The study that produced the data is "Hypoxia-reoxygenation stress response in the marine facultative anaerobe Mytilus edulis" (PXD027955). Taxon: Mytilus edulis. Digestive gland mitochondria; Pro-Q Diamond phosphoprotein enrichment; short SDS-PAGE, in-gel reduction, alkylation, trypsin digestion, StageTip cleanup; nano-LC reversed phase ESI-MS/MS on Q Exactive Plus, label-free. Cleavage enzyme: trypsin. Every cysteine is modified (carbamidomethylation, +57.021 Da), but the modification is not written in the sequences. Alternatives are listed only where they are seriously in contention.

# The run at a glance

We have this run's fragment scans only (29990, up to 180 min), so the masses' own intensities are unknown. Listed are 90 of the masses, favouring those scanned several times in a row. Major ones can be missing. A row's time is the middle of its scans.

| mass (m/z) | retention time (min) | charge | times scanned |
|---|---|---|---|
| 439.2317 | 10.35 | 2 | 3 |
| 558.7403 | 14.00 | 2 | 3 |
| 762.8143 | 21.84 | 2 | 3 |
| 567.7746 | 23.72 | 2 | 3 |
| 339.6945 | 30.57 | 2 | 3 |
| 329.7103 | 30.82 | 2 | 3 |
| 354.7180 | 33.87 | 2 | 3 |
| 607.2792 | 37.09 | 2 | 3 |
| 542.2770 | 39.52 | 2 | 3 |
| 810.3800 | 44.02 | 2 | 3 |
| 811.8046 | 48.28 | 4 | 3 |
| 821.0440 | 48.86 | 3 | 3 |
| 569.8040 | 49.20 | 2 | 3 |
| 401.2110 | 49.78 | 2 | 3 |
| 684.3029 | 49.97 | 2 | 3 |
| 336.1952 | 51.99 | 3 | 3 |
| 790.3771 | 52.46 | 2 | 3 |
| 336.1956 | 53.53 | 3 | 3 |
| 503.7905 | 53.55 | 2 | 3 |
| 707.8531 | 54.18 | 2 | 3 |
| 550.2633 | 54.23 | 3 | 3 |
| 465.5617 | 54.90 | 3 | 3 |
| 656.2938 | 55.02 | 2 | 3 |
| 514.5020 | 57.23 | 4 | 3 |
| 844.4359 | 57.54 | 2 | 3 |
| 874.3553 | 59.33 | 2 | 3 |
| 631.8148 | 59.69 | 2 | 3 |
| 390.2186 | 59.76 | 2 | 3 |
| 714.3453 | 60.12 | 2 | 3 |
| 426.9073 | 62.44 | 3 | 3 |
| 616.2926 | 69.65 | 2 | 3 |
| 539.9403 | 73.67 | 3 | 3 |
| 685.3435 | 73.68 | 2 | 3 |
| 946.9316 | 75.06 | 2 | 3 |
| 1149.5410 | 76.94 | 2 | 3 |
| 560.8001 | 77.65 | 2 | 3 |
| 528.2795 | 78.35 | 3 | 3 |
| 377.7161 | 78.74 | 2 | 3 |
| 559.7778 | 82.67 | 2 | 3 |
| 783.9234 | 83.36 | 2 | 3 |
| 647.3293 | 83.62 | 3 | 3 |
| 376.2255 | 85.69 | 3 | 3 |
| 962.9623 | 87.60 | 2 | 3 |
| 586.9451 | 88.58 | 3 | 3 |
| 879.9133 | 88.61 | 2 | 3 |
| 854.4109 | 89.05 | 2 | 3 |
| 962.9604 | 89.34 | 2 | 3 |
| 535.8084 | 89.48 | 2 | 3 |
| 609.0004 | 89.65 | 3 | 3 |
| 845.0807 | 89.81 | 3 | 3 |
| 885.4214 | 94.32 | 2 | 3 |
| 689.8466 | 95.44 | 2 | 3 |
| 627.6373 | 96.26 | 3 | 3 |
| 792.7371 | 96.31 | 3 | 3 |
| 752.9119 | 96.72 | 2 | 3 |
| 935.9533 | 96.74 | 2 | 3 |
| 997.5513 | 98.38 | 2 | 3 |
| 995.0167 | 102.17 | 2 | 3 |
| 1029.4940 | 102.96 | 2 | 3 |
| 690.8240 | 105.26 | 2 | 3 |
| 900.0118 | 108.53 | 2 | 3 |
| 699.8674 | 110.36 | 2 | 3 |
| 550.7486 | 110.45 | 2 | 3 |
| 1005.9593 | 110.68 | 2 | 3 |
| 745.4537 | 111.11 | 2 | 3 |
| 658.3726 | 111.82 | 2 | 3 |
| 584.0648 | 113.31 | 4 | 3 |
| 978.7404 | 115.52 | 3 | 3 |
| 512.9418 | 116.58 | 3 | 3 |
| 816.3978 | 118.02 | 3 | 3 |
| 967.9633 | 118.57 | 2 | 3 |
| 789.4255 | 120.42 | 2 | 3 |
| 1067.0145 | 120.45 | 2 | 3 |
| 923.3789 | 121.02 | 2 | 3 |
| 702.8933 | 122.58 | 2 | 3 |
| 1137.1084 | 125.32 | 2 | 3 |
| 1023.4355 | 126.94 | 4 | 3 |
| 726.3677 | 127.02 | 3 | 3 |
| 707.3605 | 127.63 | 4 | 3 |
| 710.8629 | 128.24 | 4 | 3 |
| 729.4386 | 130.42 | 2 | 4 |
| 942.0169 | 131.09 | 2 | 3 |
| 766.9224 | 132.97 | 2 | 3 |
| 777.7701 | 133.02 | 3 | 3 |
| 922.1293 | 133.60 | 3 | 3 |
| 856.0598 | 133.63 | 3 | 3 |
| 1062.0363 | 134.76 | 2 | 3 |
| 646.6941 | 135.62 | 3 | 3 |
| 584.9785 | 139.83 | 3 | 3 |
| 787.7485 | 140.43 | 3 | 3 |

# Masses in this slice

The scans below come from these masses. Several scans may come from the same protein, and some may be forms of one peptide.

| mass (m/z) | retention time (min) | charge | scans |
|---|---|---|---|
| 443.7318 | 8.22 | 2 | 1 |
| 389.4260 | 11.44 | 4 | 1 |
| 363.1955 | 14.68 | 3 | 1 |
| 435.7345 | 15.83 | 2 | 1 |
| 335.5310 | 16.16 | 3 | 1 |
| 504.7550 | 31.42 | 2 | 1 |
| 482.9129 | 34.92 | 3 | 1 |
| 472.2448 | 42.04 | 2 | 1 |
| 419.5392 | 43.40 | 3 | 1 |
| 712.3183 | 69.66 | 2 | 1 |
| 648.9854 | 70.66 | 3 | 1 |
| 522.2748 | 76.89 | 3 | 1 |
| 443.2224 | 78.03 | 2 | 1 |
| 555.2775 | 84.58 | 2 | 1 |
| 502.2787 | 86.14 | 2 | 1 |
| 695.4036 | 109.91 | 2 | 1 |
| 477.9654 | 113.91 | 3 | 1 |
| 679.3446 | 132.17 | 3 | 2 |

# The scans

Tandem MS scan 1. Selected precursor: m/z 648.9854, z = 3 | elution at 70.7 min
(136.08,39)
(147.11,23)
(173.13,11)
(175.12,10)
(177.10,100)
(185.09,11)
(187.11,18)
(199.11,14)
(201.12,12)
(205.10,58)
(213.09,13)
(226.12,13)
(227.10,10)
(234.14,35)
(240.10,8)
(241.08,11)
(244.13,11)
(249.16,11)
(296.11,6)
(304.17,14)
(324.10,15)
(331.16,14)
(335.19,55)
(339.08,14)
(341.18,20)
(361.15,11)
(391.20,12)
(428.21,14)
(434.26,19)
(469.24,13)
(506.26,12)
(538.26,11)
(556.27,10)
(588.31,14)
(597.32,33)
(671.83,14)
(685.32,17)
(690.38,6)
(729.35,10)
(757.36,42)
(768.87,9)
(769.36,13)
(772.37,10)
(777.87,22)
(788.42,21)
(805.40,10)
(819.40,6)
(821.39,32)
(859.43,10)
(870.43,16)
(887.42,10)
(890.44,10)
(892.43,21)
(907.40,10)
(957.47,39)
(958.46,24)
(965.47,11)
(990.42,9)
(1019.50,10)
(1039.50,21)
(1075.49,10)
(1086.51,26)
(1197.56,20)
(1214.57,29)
Peak identities: 136.08 (imm. Y), 147.11 (y1), 173.13 (int(SL-CO)), 177.10 (a2), 185.09 (int(SP)), 187.11 (int(VS)), 201.12 (int(SL)), 205.10 (b2), 213.09 (int(PD)), 234.14 (y2), 244.13 (int(DK)), 296.11 (int(CY-CO)), 304.17 (b3), 324.10 (int(CY)), 335.19 (y3), 341.18 (int(PDK)), 361.15 (int(SLC)), 391.20 (b4), 428.21 (int(SPDK)), 434.26 (y4), 469.24 (int(PDKQ)), 597.32 (y5), 671.83 (y11^2), 685.32 (int(PDKQES)), 729.35 (y12^2), 757.36 (y6), 768.87 (y13-H2O^2), 769.36 (y13-NH3^2), 777.87 (y13^2), 821.39 (y14^2), 859.43 (b8), 870.43 (y7), 957.47 (y8), 1075.49 (b10), 1086.51 (y9), 1197.56 (y10-NH3), 1214.57 (y10)
First choice: GFVSPDKQESLCYVTSK
Posterior probability: 99%
From: Nodal modulator 3,Nodal modulator 1,Nodal modulator 2 (MEDL_24300, A0A8S3RPJ4)

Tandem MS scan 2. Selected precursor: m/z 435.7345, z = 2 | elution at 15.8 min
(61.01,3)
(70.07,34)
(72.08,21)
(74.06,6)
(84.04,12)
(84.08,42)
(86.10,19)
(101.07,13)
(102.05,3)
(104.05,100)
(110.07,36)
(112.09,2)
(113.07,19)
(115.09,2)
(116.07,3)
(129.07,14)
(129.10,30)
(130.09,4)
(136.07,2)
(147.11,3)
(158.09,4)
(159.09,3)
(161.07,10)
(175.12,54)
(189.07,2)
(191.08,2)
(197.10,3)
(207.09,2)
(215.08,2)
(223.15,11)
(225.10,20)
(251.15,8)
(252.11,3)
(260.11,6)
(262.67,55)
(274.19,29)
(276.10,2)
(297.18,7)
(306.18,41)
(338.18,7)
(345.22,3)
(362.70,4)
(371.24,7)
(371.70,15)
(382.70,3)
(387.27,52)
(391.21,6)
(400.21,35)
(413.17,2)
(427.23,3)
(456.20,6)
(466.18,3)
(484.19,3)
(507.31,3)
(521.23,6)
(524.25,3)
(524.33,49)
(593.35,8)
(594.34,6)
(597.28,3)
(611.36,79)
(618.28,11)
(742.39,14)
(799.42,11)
Peak identities: 72.08 (imm. V), 86.10 (imm. L/I), 101.07 (a2), 104.05 (imm. M), 110.07 (imm. H), 112.09 (imm. R-NH3), 129.07 (b2), 158.09 (y1-NH3), 161.07 (int(GM-CO)), 175.12 (y1), 189.07 (int(GM)), 197.10 (int(SH-CO)), 207.09 (int(SH-H2O)), 223.15 (int(HI-CO)), 225.10 (int(SH)), 251.15 (int(HI)), 260.11 (b3), 262.67 (y4^2), 274.19 (y2), 276.10 (int(GMS)), 297.18 (y5-H2O^2), 306.18 (y5^2), 338.18 (int(SHI)), 362.70 (y6-H2O^2), 371.70 (y6^2), 387.27 (y3), 391.21 (y7-H2O^2), 400.21 (y7^2), 456.20 (a5), 466.18 (b5-H2O), 484.19 (b5), 524.33 (y4), 593.35 (y5-H2O), 597.28 (b6), 611.36 (y5), 742.39 (y6), 799.42 (y7)
First choice: AGMSHIVR
Posterior probability: 99%
From: RP-L3e (MEDL_31145, A0A8S3S6J4)

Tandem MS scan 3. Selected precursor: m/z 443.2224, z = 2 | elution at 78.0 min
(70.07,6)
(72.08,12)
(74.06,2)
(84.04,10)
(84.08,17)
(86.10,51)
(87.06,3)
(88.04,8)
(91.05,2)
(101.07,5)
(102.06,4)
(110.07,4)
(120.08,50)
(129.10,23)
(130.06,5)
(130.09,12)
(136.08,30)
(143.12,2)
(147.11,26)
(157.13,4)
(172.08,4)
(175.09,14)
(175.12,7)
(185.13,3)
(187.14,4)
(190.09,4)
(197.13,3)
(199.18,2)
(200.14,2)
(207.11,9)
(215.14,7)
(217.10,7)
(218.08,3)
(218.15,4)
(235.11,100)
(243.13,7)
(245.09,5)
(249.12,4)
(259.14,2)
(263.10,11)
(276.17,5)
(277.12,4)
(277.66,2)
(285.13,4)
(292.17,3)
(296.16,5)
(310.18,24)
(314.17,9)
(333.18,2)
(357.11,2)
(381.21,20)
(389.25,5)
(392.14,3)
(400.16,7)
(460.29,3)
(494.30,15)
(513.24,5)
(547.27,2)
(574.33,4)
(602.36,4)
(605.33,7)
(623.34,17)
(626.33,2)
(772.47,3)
Peak identities: no ion series assigned
First choice: unknown

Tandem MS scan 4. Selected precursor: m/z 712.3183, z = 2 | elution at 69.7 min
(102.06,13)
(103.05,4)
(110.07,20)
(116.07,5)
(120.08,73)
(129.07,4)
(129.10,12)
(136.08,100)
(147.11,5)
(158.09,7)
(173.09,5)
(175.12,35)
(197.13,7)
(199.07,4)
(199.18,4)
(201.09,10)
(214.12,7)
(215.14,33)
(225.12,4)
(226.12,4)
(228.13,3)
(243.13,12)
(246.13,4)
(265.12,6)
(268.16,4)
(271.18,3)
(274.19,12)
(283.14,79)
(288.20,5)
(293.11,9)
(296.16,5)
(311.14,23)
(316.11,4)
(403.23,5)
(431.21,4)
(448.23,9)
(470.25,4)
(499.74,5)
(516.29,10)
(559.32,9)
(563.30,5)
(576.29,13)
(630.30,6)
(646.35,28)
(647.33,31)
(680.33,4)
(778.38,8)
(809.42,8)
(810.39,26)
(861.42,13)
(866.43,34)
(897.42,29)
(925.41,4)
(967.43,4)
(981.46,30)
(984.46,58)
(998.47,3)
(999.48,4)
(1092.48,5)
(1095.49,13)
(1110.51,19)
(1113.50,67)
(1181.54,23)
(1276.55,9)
Peak identities: 102.06 (imm. E), 120.08 (imm. F), 136.08 (imm. Y), 158.09 (y1-NH3), 175.12 (y1), 265.12 (int(YE-CO)), 271.18 (y2-NH3), 283.14 (a2), 288.20 (y2), 293.11 (int(YE)), 311.14 (b2), 431.21 (y3-NH3), 448.23 (y3), 576.29 (y4), 630.30 (y5-NH3), 647.33 (y5), 810.39 (y6), 897.42 (y7), 967.43 (y8-NH3), 984.46 (y8), 1095.49 (y9-H2O), 1113.50 (y9), 1276.55 (y10)
First choice: FYESSYAQCLR
Posterior probability: 99%
From: GPS1 (MEDL_44002, A0A8S3TL95)

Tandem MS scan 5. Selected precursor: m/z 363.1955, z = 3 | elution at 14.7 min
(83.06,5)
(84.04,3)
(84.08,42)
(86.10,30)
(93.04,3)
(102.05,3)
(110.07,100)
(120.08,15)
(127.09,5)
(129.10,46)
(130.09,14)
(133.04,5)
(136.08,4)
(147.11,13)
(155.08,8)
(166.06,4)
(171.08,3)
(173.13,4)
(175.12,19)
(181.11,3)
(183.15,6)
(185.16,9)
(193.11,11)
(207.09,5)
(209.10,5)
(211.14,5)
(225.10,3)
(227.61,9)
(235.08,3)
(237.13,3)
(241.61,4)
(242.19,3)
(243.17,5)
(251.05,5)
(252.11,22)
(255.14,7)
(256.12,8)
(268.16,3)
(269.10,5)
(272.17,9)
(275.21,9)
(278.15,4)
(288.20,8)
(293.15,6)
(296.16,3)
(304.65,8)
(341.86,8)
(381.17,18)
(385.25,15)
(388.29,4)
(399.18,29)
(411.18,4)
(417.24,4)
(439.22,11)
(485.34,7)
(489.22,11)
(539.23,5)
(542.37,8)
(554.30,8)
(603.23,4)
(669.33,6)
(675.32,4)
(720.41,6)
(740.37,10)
Peak identities: 84.08 (imm. K-NH3), 86.10 (imm. L/I), 110.07 (imm. H), 120.08 (imm. F), 127.09 (int(GP-CO)), 129.10 (y1-H2O), 130.09 (y1-NH3), 147.11 (y1), 155.08 (int(GP)), 183.15 (int(PL-CO)), 211.14 (int(PL)), 235.08 (b2-NH3), 242.19 (int(LK)), 243.17 (y4^2), 252.11 (b2), 268.16 (int(GPL)), 275.21 (y2), 341.86 (prec-CH4SO^3), 381.17 (b3-H2O), 388.29 (y3), 399.18 (b3), 485.34 (y4), 539.23 (b5-CH4SO), 542.37 (y5), 603.23 (b5)
First choice: HNFM[+15.9949]GPLKK
Posterior probability: 99%
From: RP-L3e (MEDL_31145, A0A8S3S6J4)

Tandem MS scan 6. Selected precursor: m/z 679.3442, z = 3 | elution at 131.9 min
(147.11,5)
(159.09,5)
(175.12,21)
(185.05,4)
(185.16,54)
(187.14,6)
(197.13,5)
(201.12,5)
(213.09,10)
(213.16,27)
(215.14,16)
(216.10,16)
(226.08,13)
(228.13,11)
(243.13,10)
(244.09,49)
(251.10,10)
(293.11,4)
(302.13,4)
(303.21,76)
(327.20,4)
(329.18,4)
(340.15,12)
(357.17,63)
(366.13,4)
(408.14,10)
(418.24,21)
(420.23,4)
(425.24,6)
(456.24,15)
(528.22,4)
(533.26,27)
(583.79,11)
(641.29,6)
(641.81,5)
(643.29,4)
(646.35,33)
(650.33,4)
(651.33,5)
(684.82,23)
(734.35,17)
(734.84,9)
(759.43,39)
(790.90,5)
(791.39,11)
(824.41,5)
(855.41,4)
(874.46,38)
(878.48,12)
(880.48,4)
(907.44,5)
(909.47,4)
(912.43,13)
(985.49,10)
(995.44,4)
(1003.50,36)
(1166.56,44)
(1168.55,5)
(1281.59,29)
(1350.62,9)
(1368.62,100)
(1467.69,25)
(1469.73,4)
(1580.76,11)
Peak identities: 175.12 (y1), 185.16 (a2), 213.16 (b2), 215.14 (int(EL-CO)), 216.10 (int(NE-CO)), 226.08 (int(NE-H2O)), 228.13 (int(LN)), 243.13 (int(EL)), 244.09 (int(NE)), 293.11 (int(YE)), 302.13 (int(VSD)), 303.21 (y2), 327.20 (b3), 357.17 (int(LNE)), 366.13 (int(SDY)), 408.14 (int(DYE)), 418.24 (y3), 456.24 (b4), 533.26 (y4), 583.79 (y9^2), 641.29 (y10^2), 646.35 (y5), 684.82 (y11^2), 734.35 (y12^2), 759.43 (y6), 790.90 (y13^2), 855.41 (y14^2), 874.46 (y7), 912.43 (y15^2), 985.49 (y8-H2O), 1003.50 (y8), 1166.56 (y9), 1281.59 (y10), 1350.62 (y11-H2O), 1368.62 (y11), 1467.69 (y12), 1580.76 (y13)
First choice: VLNELVSDYEDLLDDKR
Posterior probability: 99%
From: Adenylate cyclase type 9 (MEDL_18127, A0A8S3RER8)

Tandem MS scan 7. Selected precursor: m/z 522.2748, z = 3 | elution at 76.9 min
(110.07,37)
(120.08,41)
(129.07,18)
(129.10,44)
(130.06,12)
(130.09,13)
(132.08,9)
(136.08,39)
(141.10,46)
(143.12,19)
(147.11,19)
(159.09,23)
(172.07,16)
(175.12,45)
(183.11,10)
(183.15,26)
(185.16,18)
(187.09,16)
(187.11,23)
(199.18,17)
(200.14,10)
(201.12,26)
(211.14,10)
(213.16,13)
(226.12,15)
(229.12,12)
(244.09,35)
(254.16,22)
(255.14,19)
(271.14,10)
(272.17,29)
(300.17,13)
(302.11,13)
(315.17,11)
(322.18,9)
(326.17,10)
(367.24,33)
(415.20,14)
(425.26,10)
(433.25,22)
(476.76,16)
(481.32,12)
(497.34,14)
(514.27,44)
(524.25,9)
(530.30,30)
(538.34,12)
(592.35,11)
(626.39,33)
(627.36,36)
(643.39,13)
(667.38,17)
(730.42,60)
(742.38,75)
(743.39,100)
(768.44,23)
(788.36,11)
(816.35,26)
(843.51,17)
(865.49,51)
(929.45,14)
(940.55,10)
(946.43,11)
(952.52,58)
Peak identities: 110.07 (imm. H), 129.07 (b2), 175.12 (y1), 244.09 (b3), 271.14 (int(VNG)), 425.26 (y3), 433.25 (y7^2), 476.76 (y8^2), 538.34 (y4), 667.38 (y5), 768.44 (y6), 865.49 (y7), 952.52 (y8)
First choice: GADVNGVSPTELLHR
Posterior probability: 99%
From: Adenylate cyclase type 9 (MEDL_18127, A0A8S3RER8)
Further peaks fit a co-eluting peptide: LWDIGGQPR (2+, m/z 521.28): 300.17 (b2), 415.20 (b3), 514.27 (y5), 627.36 (y6), 742.38 (y7)

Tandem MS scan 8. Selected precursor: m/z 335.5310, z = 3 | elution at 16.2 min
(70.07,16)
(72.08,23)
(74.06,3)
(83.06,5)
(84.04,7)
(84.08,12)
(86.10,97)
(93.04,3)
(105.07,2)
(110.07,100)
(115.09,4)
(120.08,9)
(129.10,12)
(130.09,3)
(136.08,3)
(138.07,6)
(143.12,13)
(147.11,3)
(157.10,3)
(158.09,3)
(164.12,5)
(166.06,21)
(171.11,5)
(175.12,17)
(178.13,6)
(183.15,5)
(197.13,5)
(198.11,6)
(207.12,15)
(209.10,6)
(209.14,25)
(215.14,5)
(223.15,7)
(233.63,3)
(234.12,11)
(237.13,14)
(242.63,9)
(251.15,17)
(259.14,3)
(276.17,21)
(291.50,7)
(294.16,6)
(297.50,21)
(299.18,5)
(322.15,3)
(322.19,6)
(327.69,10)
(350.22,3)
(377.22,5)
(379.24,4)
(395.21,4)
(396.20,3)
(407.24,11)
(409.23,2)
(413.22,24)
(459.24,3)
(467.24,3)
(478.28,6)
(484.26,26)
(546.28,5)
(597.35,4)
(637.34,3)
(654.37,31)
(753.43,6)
Peak identities: 72.08 (imm. V), 74.06 (imm. T), 86.10 (imm. L/I), 110.07 (imm. H), 129.10 (int(VG-CO)), 143.12 (int(GI-CO)), 157.10 (int(VG)), 158.09 (y1-NH3), 171.11 (int(GI)), 175.12 (y1), 198.11 (y3-H2O^2), 207.12 (y3^2), 209.10 (int(AH)), 209.14 (int(HV-CO)), 223.15 (a2), 233.63 (y4-H2O^2), 234.12 (y4-NH3^2), 237.13 (int(HV)), 242.63 (y4^2), 251.15 (b2), 259.14 (y2-NH3), 276.17 (y2), 294.16 (int(HVG)), 297.50 (y8^3), 299.18 (y5^2), 322.19 (int(IAH)), 327.69 (y6^2), 350.22 (b3), 377.22 (y7^2), 379.24 (a4), 395.21 (y3-H2O), 396.20 (y3-NH3), 407.24 (b4), 413.22 (y3), 467.24 (y4-NH3), 484.26 (y4), 597.35 (y5), 637.34 (y6-NH3), 654.37 (y6), 753.43 (y7)
First choice: IHVGIAHTR as its M+1 isotope
Posterior probability: 99%
From: glutamine--fructose-6-phosphate transaminase (isomerizing) (MEDL_32506, A0A8S3SJS4)

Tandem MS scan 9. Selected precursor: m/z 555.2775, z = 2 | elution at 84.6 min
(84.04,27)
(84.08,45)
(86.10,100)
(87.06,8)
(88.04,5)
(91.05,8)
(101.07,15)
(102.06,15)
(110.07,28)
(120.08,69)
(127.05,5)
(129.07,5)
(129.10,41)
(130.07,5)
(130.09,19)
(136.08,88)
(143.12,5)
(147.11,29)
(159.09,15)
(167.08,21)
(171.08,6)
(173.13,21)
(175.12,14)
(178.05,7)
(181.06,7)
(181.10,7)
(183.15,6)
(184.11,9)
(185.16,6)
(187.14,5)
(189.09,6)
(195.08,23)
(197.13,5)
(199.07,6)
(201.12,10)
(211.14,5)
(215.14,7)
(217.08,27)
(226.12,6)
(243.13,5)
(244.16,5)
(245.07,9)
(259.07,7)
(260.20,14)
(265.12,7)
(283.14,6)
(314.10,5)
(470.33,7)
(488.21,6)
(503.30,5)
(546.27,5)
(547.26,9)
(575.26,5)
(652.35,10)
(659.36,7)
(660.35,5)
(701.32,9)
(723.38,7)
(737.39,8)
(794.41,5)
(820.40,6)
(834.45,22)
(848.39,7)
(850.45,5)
Peak identities: 84.04 (imm. Q-NH3), 84.08 (imm. K-NH3), 86.10 (imm. L/I), 101.07 (a1), 120.08 (imm. F), 129.10 (y1-H2O), 130.09 (y1-NH3), 147.11 (y1), 159.09 (imm. W), 259.07 (b2-NH3), 260.20 (y2), 503.30 (y4), 546.27 (prec-H2O^2), 575.26 (int(PSFGW)), 737.39 (y6), 834.45 (y7)
First choice: QM[+15.9949]PSFGWLK
Posterior probability: 99%
From: SLC44A2_4_5 (MEDL_48763, A0A8S3U6C4)

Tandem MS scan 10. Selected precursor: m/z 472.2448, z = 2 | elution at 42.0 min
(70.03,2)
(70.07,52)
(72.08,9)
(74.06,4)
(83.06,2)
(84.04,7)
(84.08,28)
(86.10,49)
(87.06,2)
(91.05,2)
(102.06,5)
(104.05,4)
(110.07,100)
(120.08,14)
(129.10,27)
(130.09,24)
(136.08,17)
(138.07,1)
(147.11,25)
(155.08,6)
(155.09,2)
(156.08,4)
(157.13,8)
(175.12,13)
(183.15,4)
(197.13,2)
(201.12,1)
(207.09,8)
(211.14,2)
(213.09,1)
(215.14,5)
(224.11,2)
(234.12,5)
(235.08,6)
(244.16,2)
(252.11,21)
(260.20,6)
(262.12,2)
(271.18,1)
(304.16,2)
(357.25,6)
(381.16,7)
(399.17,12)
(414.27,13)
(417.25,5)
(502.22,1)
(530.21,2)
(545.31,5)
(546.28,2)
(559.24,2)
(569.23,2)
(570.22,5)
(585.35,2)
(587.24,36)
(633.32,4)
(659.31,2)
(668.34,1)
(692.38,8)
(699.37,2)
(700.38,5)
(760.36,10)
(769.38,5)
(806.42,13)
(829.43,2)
Against scan 5, this peptide measures about 144.09 Da lighter. Shared peaks include scan 5's b2, b3 and y1.
Peak identities: 70.07 (imm. P), 84.08 (imm. K-NH3), 86.10 (imm. L/I), 87.06 (imm. N), 104.05 (imm. M), 110.07 (imm. H), 120.08 (imm. F), 129.10 (y1-H2O), 130.09 (y1-NH3), 147.11 (y1), 155.08 (int(GP)), 183.15 (int(PL-CO)), 211.14 (int(PL)), 224.11 (a2), 234.12 (int(NF-CO)), 235.08 (b2-NH3), 252.11 (b2), 260.20 (y2), 262.12 (int(NF)), 357.25 (y3), 381.16 (b3-H2O), 399.17 (b3), 414.27 (y4), 502.22 (a4), 530.21 (b4), 545.31 (y5), 559.24 (a5), 569.23 (b5-H2O), 570.22 (b5-NH3), 587.24 (b5), 692.38 (y6), 806.42 (y7)
First choice: HNFMGPLK
Posterior probability: 99%
From: RP-L3e (MEDL_31145, A0A8S3S6J4)

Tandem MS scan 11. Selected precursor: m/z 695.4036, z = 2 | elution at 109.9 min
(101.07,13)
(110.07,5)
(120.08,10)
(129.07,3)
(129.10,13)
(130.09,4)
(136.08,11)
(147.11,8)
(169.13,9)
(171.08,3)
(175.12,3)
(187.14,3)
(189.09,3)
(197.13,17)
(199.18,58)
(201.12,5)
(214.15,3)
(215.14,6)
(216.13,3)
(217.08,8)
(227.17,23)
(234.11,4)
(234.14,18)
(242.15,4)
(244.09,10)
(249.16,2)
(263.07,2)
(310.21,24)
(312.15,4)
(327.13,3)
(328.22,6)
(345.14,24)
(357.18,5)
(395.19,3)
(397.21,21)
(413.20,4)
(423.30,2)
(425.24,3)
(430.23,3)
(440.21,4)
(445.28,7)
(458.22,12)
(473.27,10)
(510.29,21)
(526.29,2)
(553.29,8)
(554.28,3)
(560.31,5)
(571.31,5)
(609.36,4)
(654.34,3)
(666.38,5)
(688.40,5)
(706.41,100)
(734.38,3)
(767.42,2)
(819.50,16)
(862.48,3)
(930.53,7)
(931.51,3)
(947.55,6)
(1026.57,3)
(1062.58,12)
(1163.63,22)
Peak identities: 101.07 (imm. Q), 129.10 (y1-H2O), 130.09 (y1-NH3), 136.08 (imm. Y), 147.11 (y1), 169.13 (int(PV-CO)), 187.14 (int(LT-CO)), 189.09 (int(TD-CO)), 197.13 (int(PV)), 199.18 (a2), 214.15 (int(QI-CO)), 215.14 (int(LT)), 216.13 (y2-H2O), 217.08 (int(TD)), 227.17 (b2), 234.14 (y2), 242.15 (int(QI)), 244.09 (int(DQ)), 310.21 (b3-H2O), 327.13 (int(TDQ-H2O)), 328.22 (b3), 345.14 (int(TDQ)), 357.18 (int(DQI)), 397.21 (y3), 423.30 (int(IPVL)), 425.24 (b4-H2O), 458.22 (int(LTDQ)), 473.27 (int(PVLY)), 510.29 (y4), 553.29 (b5-H2O), 554.28 (b5-NH3), 560.31 (int(PVLYS)), 571.31 (b5), 609.36 (y5), 666.38 (b6-H2O), 688.40 (y6-H2O), 706.41 (y6), 819.50 (y7), 930.53 (y8-NH3), 947.55 (y8), 1062.58 (y9), 1163.63 (y10)
First choice: LLTDQIPVLYSK
Posterior probability: 99%
From: glutamine--fructose-6-phosphate transaminase (isomerizing) (MEDL_32506, A0A8S3SJS4)

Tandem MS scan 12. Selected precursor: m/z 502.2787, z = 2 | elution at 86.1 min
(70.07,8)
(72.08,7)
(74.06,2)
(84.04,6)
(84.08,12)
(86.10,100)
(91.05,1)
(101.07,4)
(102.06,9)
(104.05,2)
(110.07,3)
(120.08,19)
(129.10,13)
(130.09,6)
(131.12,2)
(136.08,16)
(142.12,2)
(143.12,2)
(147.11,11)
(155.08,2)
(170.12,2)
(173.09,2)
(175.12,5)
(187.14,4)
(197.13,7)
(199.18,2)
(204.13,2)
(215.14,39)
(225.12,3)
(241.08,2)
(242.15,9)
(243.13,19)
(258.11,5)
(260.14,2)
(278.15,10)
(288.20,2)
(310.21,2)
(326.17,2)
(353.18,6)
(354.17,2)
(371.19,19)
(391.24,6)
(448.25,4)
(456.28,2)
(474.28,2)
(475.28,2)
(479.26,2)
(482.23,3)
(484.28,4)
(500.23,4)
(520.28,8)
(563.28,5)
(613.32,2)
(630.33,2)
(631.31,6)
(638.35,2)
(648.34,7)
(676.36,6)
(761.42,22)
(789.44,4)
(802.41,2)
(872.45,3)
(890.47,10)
Peak identities: 84.04 (imm. E-H2O), 84.08 (imm. K-NH3), 86.10 (imm. L/I), 101.07 (imm. Q), 102.06 (imm. E), 104.05 (imm. M), 129.10 (y1-H2O), 130.09 (y1-NH3), 147.11 (y1), 215.14 (a2), 225.12 (b2-H2O), 242.15 (int(LQ)), 243.13 (b2), 258.11 (int(QE)), 260.14 (y2-H2O), 278.15 (y2), 353.18 (int(ELQ-H2O)), 371.19 (int(ELQ)), 391.24 (y3), 456.28 (a4), 484.28 (b4), 500.23 (int(ELQE)), 520.28 (y4), 613.32 (b5), 630.33 (y5-H2O), 631.31 (y5-NH3), 648.34 (y5), 761.42 (y6), 872.45 (y7-H2O), 890.47 (y7)
First choice: LELQEIMK
Posterior probability: 99%
From: glutamine--fructose-6-phosphate transaminase (isomerizing) (MEDL_32506, A0A8S3SJS4)

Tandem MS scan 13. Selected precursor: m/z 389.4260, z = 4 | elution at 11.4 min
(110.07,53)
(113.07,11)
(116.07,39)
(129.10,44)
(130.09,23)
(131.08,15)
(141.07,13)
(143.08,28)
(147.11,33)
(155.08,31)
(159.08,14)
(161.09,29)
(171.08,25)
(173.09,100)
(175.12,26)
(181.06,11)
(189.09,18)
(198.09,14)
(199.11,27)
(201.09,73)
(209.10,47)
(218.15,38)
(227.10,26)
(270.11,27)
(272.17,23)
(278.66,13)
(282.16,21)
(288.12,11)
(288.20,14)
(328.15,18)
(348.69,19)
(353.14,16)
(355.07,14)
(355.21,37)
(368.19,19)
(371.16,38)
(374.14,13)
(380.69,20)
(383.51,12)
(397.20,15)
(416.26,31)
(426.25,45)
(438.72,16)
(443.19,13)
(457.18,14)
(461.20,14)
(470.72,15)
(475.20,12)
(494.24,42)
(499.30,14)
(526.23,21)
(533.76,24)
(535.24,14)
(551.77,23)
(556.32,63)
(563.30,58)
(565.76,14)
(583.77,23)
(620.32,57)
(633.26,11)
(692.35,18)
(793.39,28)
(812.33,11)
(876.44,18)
Peak identities: 110.07 (imm. H), 129.10 (y1-H2O), 130.09 (y1-NH3), 147.11 (y1), 161.09 (int(ST-CO)), 171.08 (int(ST-H2O)), 173.09 (a2), 189.09 (int(ST)), 199.11 (int(TP)), 201.09 (b2), 209.10 (int(HA)), 218.15 (y2), 227.10 (int(PE)), 270.11 (b3-H2O), 282.16 (y5^2), 288.12 (b3), 328.15 (int(TPE)), 355.21 (y3), 371.16 (b4-H2O), 374.14 (int(PEM[+15.9949])), 397.20 (y7^2), 426.25 (y4), 438.72 (y8-CH4SO^2), 470.72 (y8^2), 526.23 (y9-H2O^2), 535.24 (y9^2), 551.77 (y10-CH4SO^2), 563.30 (y5), 583.77 (y10^2), 692.35 (y6), 793.39 (y7), 876.44 (y8-CH4SO)
First choice: AESTPEM[+15.9949]TEHAHAK
Posterior probability: 99%
From: GPS1 (MEDL_44002, A0A8S3TL95)

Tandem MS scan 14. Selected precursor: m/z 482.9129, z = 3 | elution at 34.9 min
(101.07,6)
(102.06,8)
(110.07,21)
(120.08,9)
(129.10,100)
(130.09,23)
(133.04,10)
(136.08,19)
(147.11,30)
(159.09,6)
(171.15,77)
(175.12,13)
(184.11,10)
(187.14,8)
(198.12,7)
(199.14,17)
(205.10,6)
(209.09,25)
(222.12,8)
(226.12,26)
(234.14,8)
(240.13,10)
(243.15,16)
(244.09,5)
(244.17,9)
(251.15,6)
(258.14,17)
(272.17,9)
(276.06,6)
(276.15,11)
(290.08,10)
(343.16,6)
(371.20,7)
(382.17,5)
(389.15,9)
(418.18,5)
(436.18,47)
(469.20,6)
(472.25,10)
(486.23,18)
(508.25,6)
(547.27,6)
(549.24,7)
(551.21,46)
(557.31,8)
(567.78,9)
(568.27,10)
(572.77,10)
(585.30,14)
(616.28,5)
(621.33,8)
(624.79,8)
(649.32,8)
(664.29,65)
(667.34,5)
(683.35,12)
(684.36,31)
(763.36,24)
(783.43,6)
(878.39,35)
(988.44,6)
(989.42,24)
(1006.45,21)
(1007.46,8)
Peak identities: 101.07 (imm. Q), 102.06 (imm. E), 129.10 (y1-H2O), 130.09 (y1-NH3), 133.04 (imm. C(cam)), 147.11 (y1), 171.15 (a2), 199.14 (b2), 243.15 (int(NK)), 244.09 (int(QD)), 258.14 (y2-H2O), 276.06 (int(DC)), 276.15 (y2), 290.08 (int(CE)), 343.16 (int(QDV)), 371.20 (int(NKQ)), 389.15 (int(LDC)), 418.18 (y3-H2O), 436.18 (y3), 486.23 (int(NKQD)), 551.21 (y4), 567.78 (y9^2), 616.28 (y10-NH3^2), 624.79 (y10^2), 664.29 (y5), 667.34 (b6-NH3), 684.36 (b6), 763.36 (y6), 783.43 (b7), 878.39 (y7), 988.44 (y8-H2O), 989.42 (y8-NH3), 1006.45 (y8)
First choice: VVNKQDVLDCEK
Posterior probability: 99%
From: Nodal modulator 3,Nodal modulator 1,Nodal modulator 2 (MEDL_24300, A0A8S3RPJ4)

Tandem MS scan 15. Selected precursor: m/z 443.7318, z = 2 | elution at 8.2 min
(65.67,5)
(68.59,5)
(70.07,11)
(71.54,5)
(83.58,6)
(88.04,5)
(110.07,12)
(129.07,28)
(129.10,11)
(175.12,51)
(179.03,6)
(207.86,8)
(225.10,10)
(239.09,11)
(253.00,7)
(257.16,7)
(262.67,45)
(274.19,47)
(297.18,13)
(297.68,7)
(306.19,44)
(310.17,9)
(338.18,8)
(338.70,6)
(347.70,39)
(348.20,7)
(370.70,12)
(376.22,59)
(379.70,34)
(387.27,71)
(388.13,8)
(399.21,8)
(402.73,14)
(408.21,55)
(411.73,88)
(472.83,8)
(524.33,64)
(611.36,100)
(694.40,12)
Compared with scan 2, this peptide measures about 15.99 Da heavier. Recurring here: scan 2's b2, y1, y2, y3, y4, y4^2, y5 and y5^2. Moved by the same mass, divided by the ion's charge: scan 2's y6^2 to 379.70, y7^2 to 408.21.
Peak identities: 110.07 (imm. H), 129.07 (b2), 175.12 (y1), 225.10 (int(SH)), 257.16 (y2-NH3), 262.67 (y4^2), 274.19 (y2), 297.18 (y5-H2O^2), 306.19 (y5^2), 347.70 (y6-CH4SO^2), 370.70 (y6-H2O^2), 376.22 (y7-CH4SO^2), 379.70 (y6^2), 387.27 (y3), 399.21 (y7-H2O^2), 408.21 (y7^2), 411.73 (prec-CH4SO^2), 524.33 (y4), 611.36 (y5), 694.40 (y6-CH4SO)
First choice: AGM[+15.9949]SHIVR
Posterior probability: 99%
From: RP-L3e (MEDL_31145, A0A8S3S6J4)

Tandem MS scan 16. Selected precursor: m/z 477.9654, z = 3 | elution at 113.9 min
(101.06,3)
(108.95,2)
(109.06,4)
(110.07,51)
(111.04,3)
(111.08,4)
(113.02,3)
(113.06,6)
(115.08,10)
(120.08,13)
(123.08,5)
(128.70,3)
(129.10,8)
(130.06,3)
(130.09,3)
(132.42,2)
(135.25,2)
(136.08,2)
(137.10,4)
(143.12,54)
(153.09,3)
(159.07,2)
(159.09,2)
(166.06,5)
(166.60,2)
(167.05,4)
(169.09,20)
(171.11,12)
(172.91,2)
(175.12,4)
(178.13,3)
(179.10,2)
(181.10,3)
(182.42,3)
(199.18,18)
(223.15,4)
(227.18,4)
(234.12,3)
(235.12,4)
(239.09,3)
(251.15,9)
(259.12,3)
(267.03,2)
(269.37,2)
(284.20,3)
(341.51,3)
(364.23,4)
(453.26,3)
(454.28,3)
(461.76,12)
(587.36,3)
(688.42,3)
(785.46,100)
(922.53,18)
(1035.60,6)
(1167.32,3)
Peak identities: 110.07 (imm. H), 143.12 (a2), 159.09 (imm. W), 171.11 (b2), 175.12 (y1), 199.18 (int(LL-CO)), 223.15 (int(IH-CO)), 227.18 (int(LL)), 235.12 (int(HP)), 251.15 (int(IH)), 284.20 (b3), 364.23 (int(LIH)), 461.76 (y7^2), 587.36 (y4), 688.42 (y5), 785.46 (y6), 922.53 (y7), 1035.60 (y8)
First choice: GLLLIHPTLWLR
Posterior probability: 99%
From: SLC44A2_4_5 (MEDL_48763, A0A8S3U6C4)

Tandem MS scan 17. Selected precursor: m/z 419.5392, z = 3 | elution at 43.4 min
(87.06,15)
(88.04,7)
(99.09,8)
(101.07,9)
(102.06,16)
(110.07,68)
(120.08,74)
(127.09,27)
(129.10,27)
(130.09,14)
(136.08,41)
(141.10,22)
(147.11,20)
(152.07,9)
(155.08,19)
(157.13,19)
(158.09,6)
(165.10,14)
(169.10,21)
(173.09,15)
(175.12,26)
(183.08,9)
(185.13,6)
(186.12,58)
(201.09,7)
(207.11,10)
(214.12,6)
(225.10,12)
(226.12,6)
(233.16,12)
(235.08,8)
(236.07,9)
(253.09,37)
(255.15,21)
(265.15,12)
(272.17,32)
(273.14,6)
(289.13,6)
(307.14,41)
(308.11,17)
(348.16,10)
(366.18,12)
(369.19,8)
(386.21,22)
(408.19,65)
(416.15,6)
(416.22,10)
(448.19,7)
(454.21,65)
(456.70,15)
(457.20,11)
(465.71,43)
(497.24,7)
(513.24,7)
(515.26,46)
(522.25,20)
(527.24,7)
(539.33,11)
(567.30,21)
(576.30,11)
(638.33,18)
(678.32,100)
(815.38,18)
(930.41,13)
Peak identities: 87.06 (a1), 88.04 (imm. D), 102.06 (imm. E), 110.07 (imm. H), 136.08 (imm. Y), 158.09 (y1-NH3), 175.12 (y1), 186.12 (a2), 214.12 (b2), 225.10 (int(DH-CO)), 253.09 (int(DH)), 255.15 (y2-NH3), 272.17 (y2), 366.18 (int(IDH)), 369.19 (y3-NH3), 386.21 (y3), 408.19 (y6^2), 416.15 (int(DHY)), 456.70 (y7-H2O^2), 457.20 (y7-NH3^2), 465.71 (y7^2), 497.24 (y4-H2O), 513.24 (y8-H2O^2), 515.26 (y4), 522.25 (y8^2), 678.32 (y5), 815.38 (y6), 930.41 (y7)
First choice: NVIDHYENPR
Posterior probability: 99%
From: Iron-sulfur cluster assembly enzyme ISCU (MEDL_55083, A0A8S3UAT0)

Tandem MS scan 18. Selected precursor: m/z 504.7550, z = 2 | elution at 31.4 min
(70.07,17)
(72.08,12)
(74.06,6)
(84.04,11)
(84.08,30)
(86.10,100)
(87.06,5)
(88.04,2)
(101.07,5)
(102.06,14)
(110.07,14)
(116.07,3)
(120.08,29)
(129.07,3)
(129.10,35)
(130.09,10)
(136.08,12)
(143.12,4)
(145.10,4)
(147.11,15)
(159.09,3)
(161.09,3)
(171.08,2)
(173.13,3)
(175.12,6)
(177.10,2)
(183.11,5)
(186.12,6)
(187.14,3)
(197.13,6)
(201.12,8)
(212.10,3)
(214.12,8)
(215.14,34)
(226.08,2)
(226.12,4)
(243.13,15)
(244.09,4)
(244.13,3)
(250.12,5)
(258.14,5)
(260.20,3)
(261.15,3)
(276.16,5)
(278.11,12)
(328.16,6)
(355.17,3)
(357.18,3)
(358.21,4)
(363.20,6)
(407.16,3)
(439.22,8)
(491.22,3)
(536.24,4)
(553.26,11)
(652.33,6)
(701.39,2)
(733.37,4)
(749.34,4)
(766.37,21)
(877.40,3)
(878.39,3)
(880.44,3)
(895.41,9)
Peak identities: 72.08 (imm. V), 84.04 (imm. E-H2O), 84.08 (imm. K-NH3), 86.10 (imm. L/I), 87.06 (imm. N), 102.06 (imm. E), 129.10 (y1-H2O), 130.09 (y1-NH3), 136.08 (imm. Y), 147.11 (y1), 186.12 (int(NV-CO)), 214.12 (int(NV)), 215.14 (a2), 226.08 (int(EN-H2O)), 243.13 (b2), 244.09 (int(EN)), 250.12 (int(NY-CO)), 258.14 (y2-H2O), 276.16 (y2), 278.11 (int(NY)), 328.16 (int(NVN)), 357.18 (b3), 407.16 (int(NYE)), 439.22 (y3), 491.22 (int(NVNY)), 536.24 (y4-NH3), 553.26 (y4), 652.33 (y5), 749.34 (y6-NH3), 766.37 (y6), 877.40 (y7-H2O), 878.39 (y7-NH3), 895.41 (y7)
First choice: LENVNYEK
Posterior probability: 99%
From: glutamine--fructose-6-phosphate transaminase (isomerizing) (MEDL_32506, A0A8S3SJS4)

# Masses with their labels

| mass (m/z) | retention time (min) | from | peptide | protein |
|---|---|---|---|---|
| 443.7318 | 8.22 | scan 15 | AGM[+15.9949]SHIVR | RP-L3e (A0A8S3S6J4) |
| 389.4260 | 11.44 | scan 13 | AESTPEM[+15.9949]TEHAHAK | GPS1 (A0A8S3TL95) |
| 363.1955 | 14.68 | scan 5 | HNFM[+15.9949]GPLKK | RP-L3e (A0A8S3S6J4) |
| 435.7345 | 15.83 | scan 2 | AGMSHIVR | RP-L3e (A0A8S3S6J4) |
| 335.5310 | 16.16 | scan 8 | IHVGIAHTR as its M+1 isotope | glutamine--fructose-6-phosphate transaminase (isomerizing) (A0A8S3SJS4) |
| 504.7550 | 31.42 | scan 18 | LENVNYEK | glutamine--fructose-6-phosphate transaminase (isomerizing) (A0A8S3SJS4) |
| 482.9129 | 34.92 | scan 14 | VVNKQDVLDCEK | Nodal modulator 3,Nodal modulator 1,Nodal modulator 2 (A0A8S3RPJ4) |
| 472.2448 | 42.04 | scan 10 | HNFMGPLK | RP-L3e (A0A8S3S6J4) |
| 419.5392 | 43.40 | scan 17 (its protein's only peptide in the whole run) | NVIDHYENPR | Iron-sulfur cluster assembly enzyme ISCU (A0A8S3UAT0) (rests on one peptide) |
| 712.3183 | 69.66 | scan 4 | FYESSYAQCLR | GPS1 (A0A8S3TL95) |
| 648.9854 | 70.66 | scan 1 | GFVSPDKQESLCYVTSK | Nodal modulator 3,Nodal modulator 1,Nodal modulator 2 (A0A8S3RPJ4) |
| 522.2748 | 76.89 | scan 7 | GADVNGVSPTELLHR | Adenylate cyclase type 9 (A0A8S3RER8) |
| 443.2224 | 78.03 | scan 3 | unknown | - |
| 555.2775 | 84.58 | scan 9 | QM[+15.9949]PSFGWLK | SLC44A2_4_5 (A0A8S3U6C4) |
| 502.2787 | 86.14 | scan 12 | LELQEIMK | glutamine--fructose-6-phosphate transaminase (isomerizing) (A0A8S3SJS4) |
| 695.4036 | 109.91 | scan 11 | LLTDQIPVLYSK | glutamine--fructose-6-phosphate transaminase (isomerizing) (A0A8S3SJS4) |
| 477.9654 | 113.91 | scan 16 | GLLLIHPTLWLR | SLC44A2_4_5 (A0A8S3U6C4) |
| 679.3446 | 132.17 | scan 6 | VLNELVSDYEDLLDDKR | Adenylate cyclase type 9 (A0A8S3RER8) |

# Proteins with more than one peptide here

- Scans 1 and 14: 2 peptides of Nodal modulator 3,Nodal modulator 1,Nodal modulator 2 (MEDL_24300, A0A8S3RPJ4). These scans cover residues 233-244 and 249-265 of its 318 residues.
- Scans 2, 5, 10 and 15: 3 peptides of RP-L3e (MEDL_31145, A0A8S3S6J4). These scans cover residues 51-58 and 386-394 of its 403 residues.
- Scans 4 and 13: 2 peptides of GPS1 (MEDL_44002, A0A8S3TL95). These scans cover residues 231-244 and 338-348 of its 496 residues.
- Scans 6 and 7: 2 peptides of Adenylate cyclase type 9 (MEDL_18127, A0A8S3RER8). These scans cover residues 576-590 and 965-981 of its 1132 residues.
- Scans 8, 11, 12 and 18: 4 peptides of glutamine--fructose-6-phosphate transaminase (isomerizing) (MEDL_32506, A0A8S3SJS4). These scans cover residues 45-52, 56-64, 186-197 and 297-304 of its 503 residues.
- Scans 9 and 16: 2 peptides of SLC44A2_4_5 (MEDL_48763, A0A8S3U6C4). These scans cover residues 698-706 and 722-733 of its 1476 residues.